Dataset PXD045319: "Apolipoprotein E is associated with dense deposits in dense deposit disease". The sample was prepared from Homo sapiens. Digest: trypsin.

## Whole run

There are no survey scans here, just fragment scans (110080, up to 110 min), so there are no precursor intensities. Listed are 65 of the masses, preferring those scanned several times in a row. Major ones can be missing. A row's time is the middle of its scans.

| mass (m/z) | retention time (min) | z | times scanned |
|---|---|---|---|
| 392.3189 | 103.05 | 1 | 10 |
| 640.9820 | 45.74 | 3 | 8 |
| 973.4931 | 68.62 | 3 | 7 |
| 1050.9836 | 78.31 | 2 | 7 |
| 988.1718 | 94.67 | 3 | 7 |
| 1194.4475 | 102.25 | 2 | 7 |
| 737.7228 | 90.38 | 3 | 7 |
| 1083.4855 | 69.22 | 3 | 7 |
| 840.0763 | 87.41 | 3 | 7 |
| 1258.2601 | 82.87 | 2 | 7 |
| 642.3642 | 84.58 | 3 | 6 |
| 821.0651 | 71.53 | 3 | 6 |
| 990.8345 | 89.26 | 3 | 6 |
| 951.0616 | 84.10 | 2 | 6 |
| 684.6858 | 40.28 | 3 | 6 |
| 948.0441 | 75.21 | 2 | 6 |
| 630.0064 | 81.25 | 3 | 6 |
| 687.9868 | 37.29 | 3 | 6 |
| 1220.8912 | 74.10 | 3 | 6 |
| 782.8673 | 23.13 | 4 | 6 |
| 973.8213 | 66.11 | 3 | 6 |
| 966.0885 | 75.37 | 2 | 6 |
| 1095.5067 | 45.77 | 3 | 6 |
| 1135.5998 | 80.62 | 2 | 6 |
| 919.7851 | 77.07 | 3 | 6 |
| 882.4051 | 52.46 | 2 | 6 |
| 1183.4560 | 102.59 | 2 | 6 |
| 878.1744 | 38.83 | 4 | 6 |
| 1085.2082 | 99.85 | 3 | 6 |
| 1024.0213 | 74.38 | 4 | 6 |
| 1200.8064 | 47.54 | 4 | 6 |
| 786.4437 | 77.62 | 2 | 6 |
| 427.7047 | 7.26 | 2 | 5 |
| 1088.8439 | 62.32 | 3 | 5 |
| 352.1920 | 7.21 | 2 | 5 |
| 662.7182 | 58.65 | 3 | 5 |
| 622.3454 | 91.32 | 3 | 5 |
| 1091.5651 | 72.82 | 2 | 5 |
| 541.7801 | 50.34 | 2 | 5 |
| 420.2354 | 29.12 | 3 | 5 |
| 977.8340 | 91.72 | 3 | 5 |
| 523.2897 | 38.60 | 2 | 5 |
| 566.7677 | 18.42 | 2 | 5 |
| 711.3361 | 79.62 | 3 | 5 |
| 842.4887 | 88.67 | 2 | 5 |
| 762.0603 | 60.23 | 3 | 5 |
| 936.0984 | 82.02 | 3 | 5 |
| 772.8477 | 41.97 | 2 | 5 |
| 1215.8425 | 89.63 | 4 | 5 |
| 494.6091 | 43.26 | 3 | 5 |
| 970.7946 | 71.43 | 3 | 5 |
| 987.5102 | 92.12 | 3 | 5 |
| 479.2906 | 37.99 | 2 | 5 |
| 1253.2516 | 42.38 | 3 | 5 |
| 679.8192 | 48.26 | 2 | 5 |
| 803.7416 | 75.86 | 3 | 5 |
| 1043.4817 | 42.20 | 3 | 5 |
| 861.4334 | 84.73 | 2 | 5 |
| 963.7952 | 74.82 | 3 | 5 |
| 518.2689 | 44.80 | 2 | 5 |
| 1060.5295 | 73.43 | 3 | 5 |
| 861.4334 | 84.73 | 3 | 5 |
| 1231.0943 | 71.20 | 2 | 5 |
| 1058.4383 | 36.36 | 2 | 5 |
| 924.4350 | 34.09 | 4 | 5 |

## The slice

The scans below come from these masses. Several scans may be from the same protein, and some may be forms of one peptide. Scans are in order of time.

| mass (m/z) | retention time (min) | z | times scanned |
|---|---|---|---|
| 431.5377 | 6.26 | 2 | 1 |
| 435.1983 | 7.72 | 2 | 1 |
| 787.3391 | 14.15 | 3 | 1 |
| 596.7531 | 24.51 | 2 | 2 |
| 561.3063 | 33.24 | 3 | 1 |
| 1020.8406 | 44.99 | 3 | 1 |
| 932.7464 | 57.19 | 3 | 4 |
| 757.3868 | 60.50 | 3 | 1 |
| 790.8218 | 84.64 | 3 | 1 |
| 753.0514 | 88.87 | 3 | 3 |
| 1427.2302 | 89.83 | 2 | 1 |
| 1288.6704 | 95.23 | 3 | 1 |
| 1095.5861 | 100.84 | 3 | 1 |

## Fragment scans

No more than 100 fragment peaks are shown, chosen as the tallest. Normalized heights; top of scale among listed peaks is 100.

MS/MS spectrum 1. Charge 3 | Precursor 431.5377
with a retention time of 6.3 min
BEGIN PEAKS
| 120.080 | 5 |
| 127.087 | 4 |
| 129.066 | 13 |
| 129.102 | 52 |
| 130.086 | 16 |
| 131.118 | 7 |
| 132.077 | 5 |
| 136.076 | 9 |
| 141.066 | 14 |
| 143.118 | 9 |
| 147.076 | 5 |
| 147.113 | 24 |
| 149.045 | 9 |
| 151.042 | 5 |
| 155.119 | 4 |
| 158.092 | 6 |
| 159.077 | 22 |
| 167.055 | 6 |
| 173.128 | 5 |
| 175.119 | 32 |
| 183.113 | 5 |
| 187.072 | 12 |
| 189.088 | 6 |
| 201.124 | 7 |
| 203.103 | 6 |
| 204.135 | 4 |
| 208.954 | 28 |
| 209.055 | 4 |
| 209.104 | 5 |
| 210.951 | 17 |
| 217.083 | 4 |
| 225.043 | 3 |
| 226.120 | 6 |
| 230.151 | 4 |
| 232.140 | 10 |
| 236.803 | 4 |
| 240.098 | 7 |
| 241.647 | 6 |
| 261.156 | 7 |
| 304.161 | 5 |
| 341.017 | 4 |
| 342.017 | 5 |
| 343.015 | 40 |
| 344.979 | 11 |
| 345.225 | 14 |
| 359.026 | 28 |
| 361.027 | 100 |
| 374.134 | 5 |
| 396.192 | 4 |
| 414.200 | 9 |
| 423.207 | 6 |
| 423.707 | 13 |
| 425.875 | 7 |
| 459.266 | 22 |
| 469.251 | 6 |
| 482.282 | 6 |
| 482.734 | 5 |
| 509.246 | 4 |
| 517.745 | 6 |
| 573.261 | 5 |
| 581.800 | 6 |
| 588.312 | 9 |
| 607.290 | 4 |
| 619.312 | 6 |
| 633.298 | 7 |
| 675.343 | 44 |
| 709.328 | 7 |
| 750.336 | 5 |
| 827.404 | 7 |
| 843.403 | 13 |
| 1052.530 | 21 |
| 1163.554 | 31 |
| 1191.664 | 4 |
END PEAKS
Fragment matches: y1 = 175.119; y2 = 232.140; y3 = 345.225; y4 = 482.282; y4²⁺ = 241.647; y7 = 827.404; y7²⁺ = 414.200; y8²⁺ = 482.734; y10 = 1163.554; y1-NH3 = 158.092; y9-H2O²⁺ = 509.246; b2-H2O = 240.098
Putative peptide: EQAHSEEHLGR
How sure: secure
Protein: Microtubule-associated protein tau (MAPT, P10636)

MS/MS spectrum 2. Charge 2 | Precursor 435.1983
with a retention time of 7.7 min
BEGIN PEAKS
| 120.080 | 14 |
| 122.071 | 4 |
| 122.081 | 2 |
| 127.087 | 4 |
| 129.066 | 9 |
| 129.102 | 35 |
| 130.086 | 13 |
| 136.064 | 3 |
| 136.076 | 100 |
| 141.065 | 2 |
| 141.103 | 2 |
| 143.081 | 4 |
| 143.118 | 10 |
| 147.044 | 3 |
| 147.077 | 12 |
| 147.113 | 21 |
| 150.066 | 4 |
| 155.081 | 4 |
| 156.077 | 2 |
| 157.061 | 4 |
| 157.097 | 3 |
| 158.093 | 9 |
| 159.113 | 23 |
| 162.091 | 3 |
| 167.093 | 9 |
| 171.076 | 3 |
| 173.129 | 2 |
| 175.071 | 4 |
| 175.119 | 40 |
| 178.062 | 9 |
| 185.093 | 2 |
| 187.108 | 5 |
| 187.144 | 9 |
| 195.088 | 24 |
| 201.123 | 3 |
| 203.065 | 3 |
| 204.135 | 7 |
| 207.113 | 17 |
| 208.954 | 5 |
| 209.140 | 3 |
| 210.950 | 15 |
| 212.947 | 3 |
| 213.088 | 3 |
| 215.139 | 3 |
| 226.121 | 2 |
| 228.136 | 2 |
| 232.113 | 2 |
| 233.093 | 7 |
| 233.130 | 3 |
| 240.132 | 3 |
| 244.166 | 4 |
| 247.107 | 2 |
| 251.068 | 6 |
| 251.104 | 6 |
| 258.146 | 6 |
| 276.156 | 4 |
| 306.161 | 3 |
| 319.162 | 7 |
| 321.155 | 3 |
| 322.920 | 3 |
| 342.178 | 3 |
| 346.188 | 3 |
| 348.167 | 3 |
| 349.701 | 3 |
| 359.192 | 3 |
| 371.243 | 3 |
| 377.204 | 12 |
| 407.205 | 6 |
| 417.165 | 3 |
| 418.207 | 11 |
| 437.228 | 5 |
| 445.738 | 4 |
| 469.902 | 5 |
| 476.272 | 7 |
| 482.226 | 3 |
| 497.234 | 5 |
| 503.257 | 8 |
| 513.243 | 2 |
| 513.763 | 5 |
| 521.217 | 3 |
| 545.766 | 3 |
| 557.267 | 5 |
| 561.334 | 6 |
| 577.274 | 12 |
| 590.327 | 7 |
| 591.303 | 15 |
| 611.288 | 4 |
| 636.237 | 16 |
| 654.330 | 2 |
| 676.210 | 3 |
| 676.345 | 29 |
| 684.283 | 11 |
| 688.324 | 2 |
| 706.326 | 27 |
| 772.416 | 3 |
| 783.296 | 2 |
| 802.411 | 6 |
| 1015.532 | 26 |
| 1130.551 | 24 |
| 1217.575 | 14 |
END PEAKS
Fragment matches: y1 = 147.113; y2 = 276.156; y3 = 377.204; y4 = 476.272; y5 = 591.303; y6 = 706.326; y1-H2O = 129.102; y1-NH3 = 130.086; y2-H2O = 258.146; y3-H2O = 359.192; y6-H2O = 688.324; a2 = 251.104; imm. Y = 136.076
Putative peptide: YDDVTEK
How sure: secure
Protein: B-cell receptor-associated protein 31 (BCAP31, P51572)

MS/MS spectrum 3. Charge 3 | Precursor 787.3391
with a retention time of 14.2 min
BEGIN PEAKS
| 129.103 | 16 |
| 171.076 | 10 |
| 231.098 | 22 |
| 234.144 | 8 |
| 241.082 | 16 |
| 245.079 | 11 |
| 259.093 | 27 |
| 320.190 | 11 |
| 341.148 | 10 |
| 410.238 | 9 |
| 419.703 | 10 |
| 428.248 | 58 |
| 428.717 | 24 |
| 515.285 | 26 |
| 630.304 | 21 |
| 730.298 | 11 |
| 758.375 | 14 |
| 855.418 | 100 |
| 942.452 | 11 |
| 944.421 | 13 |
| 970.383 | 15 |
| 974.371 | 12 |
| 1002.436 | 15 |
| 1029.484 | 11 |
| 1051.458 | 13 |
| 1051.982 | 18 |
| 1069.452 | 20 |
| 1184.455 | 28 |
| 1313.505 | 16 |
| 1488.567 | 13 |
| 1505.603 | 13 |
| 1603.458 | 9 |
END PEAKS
Fragment matches: y2 = 234.144; y4 = 428.248; y5 = 515.285; y6 = 630.304; y7 = 758.375; y8 = 855.418; y9 = 942.452; y10 = 1029.484; y17²⁺ = 944.421; y19²⁺ = 1051.458; b2 = 259.093; b13 = 1505.603; y1-H2O = 129.103; y4-H2O = 410.238; y8-NH3²⁺ = 419.703; b2-H2O = 241.082; b8-H2O = 970.383; b9-H2O = 1069.452; b10-H2O = 1184.455; b11-H2O = 1313.505; b13-NH3 = 1488.567; a2 = 231.098; internal-DE = 245.079; internal-PQD = 341.148
Putative peptide: EEVDEDRDVDESSPQDSPPSK
How sure: secure
Protein: Microtubule-associated protein tau (MAPT, P10636)

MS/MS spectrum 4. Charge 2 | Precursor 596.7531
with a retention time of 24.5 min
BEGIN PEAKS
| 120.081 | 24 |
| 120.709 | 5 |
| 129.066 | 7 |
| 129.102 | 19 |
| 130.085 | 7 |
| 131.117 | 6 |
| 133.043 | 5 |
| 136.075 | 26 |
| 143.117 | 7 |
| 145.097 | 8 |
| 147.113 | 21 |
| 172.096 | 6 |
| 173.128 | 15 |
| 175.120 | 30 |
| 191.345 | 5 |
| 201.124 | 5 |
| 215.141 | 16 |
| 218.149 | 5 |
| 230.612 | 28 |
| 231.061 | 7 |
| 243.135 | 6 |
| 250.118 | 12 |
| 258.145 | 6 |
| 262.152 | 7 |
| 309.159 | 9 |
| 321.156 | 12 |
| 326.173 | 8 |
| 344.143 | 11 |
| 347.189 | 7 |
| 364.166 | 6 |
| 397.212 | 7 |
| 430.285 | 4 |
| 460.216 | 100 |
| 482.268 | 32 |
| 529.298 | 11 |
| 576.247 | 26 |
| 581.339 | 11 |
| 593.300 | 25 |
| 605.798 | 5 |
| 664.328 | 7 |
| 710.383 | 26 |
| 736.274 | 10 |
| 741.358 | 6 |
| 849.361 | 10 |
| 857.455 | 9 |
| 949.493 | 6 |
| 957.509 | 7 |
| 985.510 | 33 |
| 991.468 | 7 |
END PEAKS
Fragment matches: y1 = 147.113; y3 = 364.166; y5 = 576.247; y6 = 736.274; y7 = 849.361; b2 = 231.061; b3 = 344.143; y1-H2O = 129.102; y1-NH3 = 130.085; imm. C(cam) = 133.043
Putative peptide: DDILC[Carbamidomethyl]PDC[Carbamidomethyl]GK
How sure: probable
Protein: Four and a half LIM domains protein 2 (FHL2, Q14192)

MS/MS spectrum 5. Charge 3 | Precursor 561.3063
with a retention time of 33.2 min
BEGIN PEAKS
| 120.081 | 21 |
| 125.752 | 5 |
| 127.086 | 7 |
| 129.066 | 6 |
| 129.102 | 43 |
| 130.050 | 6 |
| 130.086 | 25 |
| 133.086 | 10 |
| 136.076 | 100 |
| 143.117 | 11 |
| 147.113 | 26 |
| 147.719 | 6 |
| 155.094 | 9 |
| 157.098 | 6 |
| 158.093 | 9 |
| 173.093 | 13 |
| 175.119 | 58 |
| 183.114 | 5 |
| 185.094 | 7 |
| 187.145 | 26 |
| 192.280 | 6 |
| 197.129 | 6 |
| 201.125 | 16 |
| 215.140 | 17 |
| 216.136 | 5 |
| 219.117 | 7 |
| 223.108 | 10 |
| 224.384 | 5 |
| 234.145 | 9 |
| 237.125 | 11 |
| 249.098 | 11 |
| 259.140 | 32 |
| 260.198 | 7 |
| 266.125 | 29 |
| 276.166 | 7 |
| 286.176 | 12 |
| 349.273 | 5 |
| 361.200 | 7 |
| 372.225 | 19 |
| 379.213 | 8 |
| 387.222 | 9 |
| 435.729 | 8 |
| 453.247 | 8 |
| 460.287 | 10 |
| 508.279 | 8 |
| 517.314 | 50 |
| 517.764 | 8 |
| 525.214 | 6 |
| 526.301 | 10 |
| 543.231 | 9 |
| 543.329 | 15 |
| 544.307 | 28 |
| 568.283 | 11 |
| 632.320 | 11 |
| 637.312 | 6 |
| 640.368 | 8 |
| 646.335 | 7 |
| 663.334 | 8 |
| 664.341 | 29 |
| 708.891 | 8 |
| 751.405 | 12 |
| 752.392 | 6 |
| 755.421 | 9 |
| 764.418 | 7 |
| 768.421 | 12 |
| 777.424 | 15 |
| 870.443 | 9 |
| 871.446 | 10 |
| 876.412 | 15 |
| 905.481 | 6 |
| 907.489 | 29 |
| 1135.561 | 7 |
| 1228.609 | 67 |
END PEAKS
Fragment matches: y1 = 147.113; y2 = 260.198; y6 = 640.368; y7 = 768.421; y8 = 905.481; y8²⁺ = 453.247; y13²⁺ = 708.891; b2 = 266.125; b3 = 379.213; b6 = 664.341; b7 = 777.424; b11 = 1228.609; b12²⁺ = 663.334; y1-H2O = 129.102; y1-NH3 = 130.086; y7-NH3 = 751.405; y14-NH3²⁺ = 764.418; b2-NH3 = 249.098; b3-H2O = 361.200; b6-H2O = 646.335
Putative peptide: HQLLGDLHQEGPPLK
How sure: secure
Protein: Microtubule-associated protein tau (MAPT, P10636)

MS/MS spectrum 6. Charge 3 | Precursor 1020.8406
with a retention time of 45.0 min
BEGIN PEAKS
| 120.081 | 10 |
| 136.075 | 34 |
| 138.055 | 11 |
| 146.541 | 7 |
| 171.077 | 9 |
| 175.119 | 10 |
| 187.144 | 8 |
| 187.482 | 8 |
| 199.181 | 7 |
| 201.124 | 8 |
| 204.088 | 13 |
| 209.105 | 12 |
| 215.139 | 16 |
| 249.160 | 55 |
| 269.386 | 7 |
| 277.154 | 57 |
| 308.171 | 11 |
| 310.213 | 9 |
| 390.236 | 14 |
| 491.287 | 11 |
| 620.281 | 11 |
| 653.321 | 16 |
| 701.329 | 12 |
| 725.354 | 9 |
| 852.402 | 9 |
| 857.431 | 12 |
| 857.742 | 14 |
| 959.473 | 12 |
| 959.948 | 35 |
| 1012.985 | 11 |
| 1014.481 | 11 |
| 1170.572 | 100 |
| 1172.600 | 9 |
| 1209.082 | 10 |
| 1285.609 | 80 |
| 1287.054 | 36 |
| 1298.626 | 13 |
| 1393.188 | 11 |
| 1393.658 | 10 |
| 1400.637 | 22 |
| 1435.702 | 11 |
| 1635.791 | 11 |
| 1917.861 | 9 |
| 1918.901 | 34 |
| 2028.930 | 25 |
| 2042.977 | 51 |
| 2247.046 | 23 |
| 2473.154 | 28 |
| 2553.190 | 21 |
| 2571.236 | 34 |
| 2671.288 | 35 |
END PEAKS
Fragment matches: y1 = 175.119; y7 = 857.431; y10 = 1170.572; y11 = 1298.626; y12 = 1435.702; y14 = 1635.791; y17²⁺ = 959.473; y23 = 2473.154; y24²⁺ = 1285.609; y25 = 2671.288; b2 = 277.154; b3 = 390.236; b4 = 491.287; y18-NH3 = 2028.930; y18-H2O²⁺ = 1014.481; y24-NH3 = 2553.190; a2 = 249.160; internal-LT-CO = 187.144; internal-LT = 215.139; internal-PGQAEH = 620.281; imm. Y = 136.075
Putative peptide: YILTPGGLAEQPGQAEHQPESPLNETQR
How sure: probable
Protein: Tyrosine-protein kinase receptor TYRO3 (TYRO3, Q06418)

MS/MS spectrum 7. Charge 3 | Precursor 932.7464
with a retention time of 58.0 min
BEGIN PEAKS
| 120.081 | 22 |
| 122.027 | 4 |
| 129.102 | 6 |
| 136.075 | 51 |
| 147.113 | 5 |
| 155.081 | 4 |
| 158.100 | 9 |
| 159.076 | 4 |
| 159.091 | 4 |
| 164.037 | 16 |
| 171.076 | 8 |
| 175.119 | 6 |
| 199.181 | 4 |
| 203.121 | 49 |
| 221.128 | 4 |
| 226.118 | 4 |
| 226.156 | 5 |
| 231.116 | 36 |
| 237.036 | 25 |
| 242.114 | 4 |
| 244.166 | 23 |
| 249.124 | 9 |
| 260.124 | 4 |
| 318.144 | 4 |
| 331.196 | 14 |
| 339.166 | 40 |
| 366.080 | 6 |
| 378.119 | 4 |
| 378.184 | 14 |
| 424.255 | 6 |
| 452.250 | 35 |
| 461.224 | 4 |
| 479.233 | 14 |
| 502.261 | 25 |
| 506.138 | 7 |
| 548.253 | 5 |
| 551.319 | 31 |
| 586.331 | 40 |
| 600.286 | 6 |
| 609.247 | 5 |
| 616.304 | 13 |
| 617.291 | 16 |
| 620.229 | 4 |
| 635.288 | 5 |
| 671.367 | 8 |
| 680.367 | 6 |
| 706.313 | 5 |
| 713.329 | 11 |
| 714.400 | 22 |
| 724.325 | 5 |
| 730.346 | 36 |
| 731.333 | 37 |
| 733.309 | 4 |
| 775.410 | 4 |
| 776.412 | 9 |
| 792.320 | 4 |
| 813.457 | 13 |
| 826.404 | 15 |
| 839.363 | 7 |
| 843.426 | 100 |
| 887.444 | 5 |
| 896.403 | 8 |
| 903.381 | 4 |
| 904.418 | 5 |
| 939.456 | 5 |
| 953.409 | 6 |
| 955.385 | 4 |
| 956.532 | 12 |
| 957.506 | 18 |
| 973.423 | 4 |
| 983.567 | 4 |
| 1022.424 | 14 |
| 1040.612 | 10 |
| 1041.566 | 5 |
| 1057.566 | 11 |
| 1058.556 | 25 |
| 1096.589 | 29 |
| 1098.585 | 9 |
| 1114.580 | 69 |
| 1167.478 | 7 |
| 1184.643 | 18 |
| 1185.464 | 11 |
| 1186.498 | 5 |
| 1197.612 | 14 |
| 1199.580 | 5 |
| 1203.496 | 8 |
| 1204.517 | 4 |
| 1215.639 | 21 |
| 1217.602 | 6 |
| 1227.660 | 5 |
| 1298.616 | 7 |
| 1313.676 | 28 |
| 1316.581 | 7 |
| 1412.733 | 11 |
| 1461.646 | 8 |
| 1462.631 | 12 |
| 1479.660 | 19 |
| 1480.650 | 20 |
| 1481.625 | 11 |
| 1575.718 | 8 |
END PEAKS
Fragment matches: nothing assigned
Putative peptide: unidentified

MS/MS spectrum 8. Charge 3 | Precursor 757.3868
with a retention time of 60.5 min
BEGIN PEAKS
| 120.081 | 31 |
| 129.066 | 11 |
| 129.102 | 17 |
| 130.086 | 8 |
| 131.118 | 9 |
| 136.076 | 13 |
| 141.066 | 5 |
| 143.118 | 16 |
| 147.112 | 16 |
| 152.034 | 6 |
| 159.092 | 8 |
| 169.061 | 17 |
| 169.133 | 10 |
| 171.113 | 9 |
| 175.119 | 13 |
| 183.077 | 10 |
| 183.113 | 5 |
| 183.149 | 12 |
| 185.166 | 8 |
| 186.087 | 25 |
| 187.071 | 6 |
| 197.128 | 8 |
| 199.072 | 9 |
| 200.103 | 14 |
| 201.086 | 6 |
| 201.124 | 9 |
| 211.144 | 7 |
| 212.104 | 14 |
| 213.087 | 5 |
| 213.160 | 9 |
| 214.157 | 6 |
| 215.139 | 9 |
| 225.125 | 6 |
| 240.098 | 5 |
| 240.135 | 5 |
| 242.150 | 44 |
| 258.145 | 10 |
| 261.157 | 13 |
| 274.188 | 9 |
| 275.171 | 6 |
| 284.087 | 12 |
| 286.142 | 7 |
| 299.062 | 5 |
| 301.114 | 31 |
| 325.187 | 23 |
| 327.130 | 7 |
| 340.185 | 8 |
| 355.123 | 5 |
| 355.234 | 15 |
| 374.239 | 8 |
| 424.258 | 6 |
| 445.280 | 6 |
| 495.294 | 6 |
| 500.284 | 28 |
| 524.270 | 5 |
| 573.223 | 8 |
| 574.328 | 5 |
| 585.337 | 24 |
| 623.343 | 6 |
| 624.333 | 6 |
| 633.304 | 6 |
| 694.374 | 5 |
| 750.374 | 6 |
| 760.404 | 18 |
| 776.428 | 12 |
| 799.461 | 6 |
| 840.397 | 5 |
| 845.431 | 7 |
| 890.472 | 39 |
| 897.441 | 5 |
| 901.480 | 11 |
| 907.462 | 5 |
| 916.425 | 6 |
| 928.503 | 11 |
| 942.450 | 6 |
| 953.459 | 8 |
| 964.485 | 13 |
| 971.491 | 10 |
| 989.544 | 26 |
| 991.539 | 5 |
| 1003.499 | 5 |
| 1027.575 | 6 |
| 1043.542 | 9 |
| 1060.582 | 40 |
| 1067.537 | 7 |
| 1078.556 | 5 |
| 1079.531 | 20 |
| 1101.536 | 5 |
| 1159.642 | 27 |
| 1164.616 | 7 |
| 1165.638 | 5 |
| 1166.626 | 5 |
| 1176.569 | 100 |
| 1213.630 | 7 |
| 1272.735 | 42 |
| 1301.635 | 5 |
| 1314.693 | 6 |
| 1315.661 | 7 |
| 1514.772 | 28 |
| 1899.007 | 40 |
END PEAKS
Fragment matches: y1 = 147.112; y2 = 275.171; y3 = 374.239; y5 = 585.337; y7 = 799.461; y8 = 928.503; y9 = 1027.575; y10 = 1164.616; y15²⁺ = 901.480; y16 = 1899.007; b2 = 186.087; b3 = 301.114; y1-H2O = 129.102; y1-NH3 = 130.086; y2-NH3 = 258.145; b2-NH3 = 169.061; b3-NH3 = 284.087; b4-NH3 = 355.123; b8-H2O = 840.397; internal-PLE = 340.185; imm. F = 120.081
Putative peptide: GQDAPLEFTFHVEITPNVQK
How sure: secure
Protein: Microtubule-associated protein tau (MAPT, P10636)
Likely co-fragmented peptide: IQLVAVNYIPEVR, charge 2, m/z 757.44; its peaks: y1 = 175.119; b2 = 242.150; y2 = 274.188; b3 = 355.234; y4 = 500.284; y6 = 776.428; y7 = 890.472; y8 = 989.544; y9 = 1060.582; y10 = 1159.642; y11 = 1272.735

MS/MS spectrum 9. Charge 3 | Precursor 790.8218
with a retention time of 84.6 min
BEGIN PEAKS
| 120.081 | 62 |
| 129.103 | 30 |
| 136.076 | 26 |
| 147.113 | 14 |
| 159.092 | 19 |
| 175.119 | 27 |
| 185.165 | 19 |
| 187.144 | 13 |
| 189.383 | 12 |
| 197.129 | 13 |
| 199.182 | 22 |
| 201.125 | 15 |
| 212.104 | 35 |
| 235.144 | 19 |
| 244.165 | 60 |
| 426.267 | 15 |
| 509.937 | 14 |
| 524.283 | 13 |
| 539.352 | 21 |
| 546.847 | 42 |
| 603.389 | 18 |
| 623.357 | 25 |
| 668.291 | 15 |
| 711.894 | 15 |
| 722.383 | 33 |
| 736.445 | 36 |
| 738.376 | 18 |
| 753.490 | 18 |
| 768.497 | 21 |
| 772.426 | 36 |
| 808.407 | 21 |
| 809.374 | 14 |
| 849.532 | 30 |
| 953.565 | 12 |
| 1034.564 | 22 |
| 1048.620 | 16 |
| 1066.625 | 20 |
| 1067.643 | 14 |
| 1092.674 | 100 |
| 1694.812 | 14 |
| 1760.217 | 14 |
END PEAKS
Fragment matches: y1 = 147.113; y2 = 244.165; y7 = 768.497; y10 = 1092.674; y10²⁺ = 546.847; y11²⁺ = 603.389; b5 = 539.352; b7 = 753.490; b11 = 1066.625; y1-H2O = 129.103; b11-H2O = 1048.620; b15-H2O²⁺ = 736.445; a2 = 199.182; internal-PNIQA = 524.283
Putative peptide: LLGK[Formyl]VTIAQGGVLPNIQAVLLPK
How sure: outside chance
Could also be: [Formyl]-LLGKVTIAQGGVLPNIQAVLLPK - outside chance
Protein: Histone H2A type 1-D (H2AC7, P20671) (or a close relative), if the peptide is right

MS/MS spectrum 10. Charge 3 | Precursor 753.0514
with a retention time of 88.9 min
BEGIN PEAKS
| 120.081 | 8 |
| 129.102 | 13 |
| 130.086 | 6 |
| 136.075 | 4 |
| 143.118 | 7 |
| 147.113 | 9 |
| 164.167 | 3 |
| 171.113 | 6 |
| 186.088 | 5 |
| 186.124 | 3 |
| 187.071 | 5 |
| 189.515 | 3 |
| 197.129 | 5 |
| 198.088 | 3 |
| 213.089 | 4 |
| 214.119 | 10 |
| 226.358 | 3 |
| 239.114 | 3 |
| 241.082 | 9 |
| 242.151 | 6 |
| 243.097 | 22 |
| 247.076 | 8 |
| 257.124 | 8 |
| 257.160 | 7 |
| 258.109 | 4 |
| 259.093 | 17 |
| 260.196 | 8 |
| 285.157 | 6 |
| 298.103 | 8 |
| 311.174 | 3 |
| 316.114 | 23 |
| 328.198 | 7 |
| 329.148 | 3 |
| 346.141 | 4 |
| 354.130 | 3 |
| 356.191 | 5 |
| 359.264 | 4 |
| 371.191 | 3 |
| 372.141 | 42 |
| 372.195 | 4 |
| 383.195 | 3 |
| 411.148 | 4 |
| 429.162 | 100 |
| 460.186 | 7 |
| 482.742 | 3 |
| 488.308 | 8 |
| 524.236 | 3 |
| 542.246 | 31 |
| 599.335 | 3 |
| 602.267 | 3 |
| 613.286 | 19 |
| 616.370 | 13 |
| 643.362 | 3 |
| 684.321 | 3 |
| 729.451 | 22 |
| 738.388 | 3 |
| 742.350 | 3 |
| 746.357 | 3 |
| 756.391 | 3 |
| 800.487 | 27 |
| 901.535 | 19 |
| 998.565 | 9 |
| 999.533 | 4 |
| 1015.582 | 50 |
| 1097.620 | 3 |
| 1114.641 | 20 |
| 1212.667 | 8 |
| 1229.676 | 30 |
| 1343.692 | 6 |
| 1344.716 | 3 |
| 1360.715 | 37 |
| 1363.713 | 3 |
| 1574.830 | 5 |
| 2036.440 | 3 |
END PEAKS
Fragment matches: y1 = 147.113; y2 = 260.196; y3 = 359.264; y4 = 488.308; y5 = 616.370; y6 = 729.451; y7 = 800.487; y8 = 901.535; y9 = 1015.582; y10 = 1114.641; y11 = 1229.676; y12 = 1360.715; b2 = 243.097; b3 = 372.141; b4 = 429.162; b5 = 542.246; b6 = 613.286; b7 = 684.321; y1-H2O = 129.102; y1-NH3 = 130.086; y5-NH3 = 599.335; y10-NH3 = 1097.620; y12-NH3 = 1343.692; b3-H2O = 354.130; b4-H2O = 411.148; b5-H2O = 524.236; internal-GI-CO = 143.118; internal-GI = 171.113; internal-AGG = 186.088; internal-VN-CO = 186.124; internal-EG = 187.071; internal-VN = 214.119; internal-EE-H2O = 241.082; internal-LQ = 242.151; internal-MD = 247.076; internal-AAGG = 257.124; internal-QE = 258.109; internal-EE = 259.093; internal-AGGV = 285.157; internal-EEG-H2O = 298.103; internal-EEG = 316.114; internal-DVN = 329.148; internal-VMD = 346.141; internal-LQE = 371.191; internal-MDVN = 460.186
Putative peptide: [Acetyl]-AEEGIAAGGVMDVNTALQEVLK
How sure: secure
Protein: Small ribosomal subunit protein eS12 (RPS12, P25398)

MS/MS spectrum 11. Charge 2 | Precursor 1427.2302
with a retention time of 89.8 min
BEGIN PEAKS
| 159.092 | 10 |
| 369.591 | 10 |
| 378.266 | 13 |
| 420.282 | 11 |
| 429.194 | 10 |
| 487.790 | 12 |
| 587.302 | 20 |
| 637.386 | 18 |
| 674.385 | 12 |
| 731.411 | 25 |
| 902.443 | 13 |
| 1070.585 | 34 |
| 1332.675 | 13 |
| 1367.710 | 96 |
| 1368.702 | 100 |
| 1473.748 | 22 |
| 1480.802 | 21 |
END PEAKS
Fragment matches: y6 = 674.385; y7 = 731.411; y10 = 1070.585; y13 = 1367.710; y14 = 1480.802; b6 = 587.302; imm. W = 159.092; y13 M+1 = 1368.702
Putative peptide: TDSGLILEWEEVIPEAPLEGPLGPYK picked at isotope +1
How sure: uncertain
Protein: Tyrosine-protein kinase receptor TYRO3 (TYRO3, Q06418), if the peptide is right

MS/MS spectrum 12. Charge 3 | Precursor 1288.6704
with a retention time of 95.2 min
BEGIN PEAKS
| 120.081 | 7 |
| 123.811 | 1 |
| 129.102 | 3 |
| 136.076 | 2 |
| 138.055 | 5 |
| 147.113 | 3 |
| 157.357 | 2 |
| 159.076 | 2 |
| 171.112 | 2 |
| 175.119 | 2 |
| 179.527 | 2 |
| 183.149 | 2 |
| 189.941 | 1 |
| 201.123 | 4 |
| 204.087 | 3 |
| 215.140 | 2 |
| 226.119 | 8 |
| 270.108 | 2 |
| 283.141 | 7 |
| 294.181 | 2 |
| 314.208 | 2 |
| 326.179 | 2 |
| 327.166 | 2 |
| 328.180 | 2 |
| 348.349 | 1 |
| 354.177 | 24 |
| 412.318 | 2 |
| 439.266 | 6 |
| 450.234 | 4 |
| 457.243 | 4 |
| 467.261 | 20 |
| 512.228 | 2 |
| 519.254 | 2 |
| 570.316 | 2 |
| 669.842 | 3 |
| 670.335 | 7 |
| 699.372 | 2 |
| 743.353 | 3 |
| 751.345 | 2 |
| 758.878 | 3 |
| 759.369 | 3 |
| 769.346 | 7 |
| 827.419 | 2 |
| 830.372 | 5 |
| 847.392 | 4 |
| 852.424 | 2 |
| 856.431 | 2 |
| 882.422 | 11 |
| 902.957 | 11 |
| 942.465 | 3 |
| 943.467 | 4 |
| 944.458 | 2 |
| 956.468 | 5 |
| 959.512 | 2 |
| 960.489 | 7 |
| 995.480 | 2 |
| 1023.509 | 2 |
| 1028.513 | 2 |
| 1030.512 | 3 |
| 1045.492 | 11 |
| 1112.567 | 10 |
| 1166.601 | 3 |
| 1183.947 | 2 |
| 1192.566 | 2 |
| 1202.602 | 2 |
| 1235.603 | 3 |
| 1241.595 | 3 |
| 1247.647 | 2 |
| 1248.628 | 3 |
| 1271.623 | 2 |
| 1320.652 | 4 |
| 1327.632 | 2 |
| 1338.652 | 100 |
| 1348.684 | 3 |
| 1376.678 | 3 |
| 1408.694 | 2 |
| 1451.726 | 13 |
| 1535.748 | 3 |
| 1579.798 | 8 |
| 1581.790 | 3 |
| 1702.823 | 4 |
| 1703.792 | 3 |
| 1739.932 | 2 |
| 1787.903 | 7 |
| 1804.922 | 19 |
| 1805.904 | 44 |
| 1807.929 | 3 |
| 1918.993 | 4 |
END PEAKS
Fragment matches: y1 = 147.113; y2 = 294.181; y3 = 457.243; y5 = 699.372; y6 = 827.419; y7 = 956.468; y9 = 1112.567; y10 = 1241.595; y11 = 1338.652; y11²⁺ = 669.842; y12 = 1451.726; y14 = 1579.798; y16 = 1804.922; y16²⁺ = 902.957; y17²⁺ = 959.512; b2 = 171.112; b5 = 519.254; b9 = 847.392; b10 = 960.489; b13 = 1247.647; b14 = 1376.678; y1-H2O = 129.102; y11-H2O = 1320.652; y16-NH3 = 1787.903; b9-NH3 = 830.372; b10-H2O = 942.465; b10-NH3 = 943.467; b18-H2O = 1702.823; b18-NH3 = 1703.792; internal-TG = 159.076; internal-LS = 201.123; internal-PQ = 226.119; internal-PQG = 283.141; internal-SII = 314.208; internal-PQGA = 354.177; internal-PQGAI = 467.261; imm. F = 120.081; imm. Y = 136.076
Putative peptide: GIFNSN[Deamidated]GGVLSSIETGVSIIIPQGAIPEGVEQEIYFK
How sure: probable
Protein: Tight junction protein 1 (TJP1, Q07157)

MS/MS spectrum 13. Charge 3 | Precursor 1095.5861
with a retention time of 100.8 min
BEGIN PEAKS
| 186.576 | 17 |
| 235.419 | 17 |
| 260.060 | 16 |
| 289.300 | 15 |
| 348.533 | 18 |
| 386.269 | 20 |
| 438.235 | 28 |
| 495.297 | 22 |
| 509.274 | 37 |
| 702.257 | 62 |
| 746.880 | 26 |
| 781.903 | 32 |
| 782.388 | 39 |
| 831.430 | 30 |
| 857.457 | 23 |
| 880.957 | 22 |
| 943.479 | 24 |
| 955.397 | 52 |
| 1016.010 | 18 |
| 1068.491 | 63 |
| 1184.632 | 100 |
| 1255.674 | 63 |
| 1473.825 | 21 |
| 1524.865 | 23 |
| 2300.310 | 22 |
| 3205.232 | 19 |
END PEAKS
Fragment matches: y3 = 438.235; y4 = 509.274; y8 = 943.479; y11 = 1184.632; y12 = 1255.674; y15 = 1524.865; b7 = 702.257; b10 = 955.397; b11 = 1068.491; internal-PGIVGA = 495.297
Putative peptide: EGEEADAPGVIPGIVGAVVVAVAGAISSFIAYQK
How sure: probable
Protein: CD99 antigen (CD99, P14209)

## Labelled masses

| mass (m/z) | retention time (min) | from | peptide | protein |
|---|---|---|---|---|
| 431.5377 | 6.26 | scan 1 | EQAHSEEHLGR | MAPT |
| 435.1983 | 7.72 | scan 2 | YDDVTEK | BCAP31 |
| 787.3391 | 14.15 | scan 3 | EEVDEDRDVDESSPQDSPPSK | MAPT |
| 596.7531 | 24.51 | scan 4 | DDILC[Carbamidomethyl]PDC[Carbamidomethyl]GK | FHL2 |
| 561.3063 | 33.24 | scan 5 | HQLLGDLHQEGPPLK | MAPT |
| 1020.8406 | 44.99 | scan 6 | YILTPGGLAEQPGQAEHQPESPLNETQR | TYRO3 |
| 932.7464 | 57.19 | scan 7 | unassigned | - |
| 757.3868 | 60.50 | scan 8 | GQDAPLEFTFHVEITPNVQK | MAPT |
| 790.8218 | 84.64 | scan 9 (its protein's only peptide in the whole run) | LLGK[Formyl]VTIAQGGVLPNIQAVLLPK (only a guess) | H2AC7 (or a close relative), if the peptide is right (rests on one peptide) |
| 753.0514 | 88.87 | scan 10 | [Acetyl]-AEEGIAAGGVMDVNTALQEVLK | RPS12 |
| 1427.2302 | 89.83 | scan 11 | TDSGLILEWEEVIPEAPLEGPLGPYK picked at isotope +1 (uncertain) | TYRO3, if the peptide is right |
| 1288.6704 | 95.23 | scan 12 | GIFNSN[Deamidated]GGVLSSIETGVSIIIPQGAIPEGVEQEIYFK | TJP1 |
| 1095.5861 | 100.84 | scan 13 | EGEEADAPGVIPGIVGAVVVAVAGAISSFIAYQK | CD99 |

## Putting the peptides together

- Scans 1, 3, 5 and 8: 4 peptides of Microtubule-associated protein tau (MAPT, P10636). These scans cover residues 190-204, 216-236 and 294-324 of its 758 residues.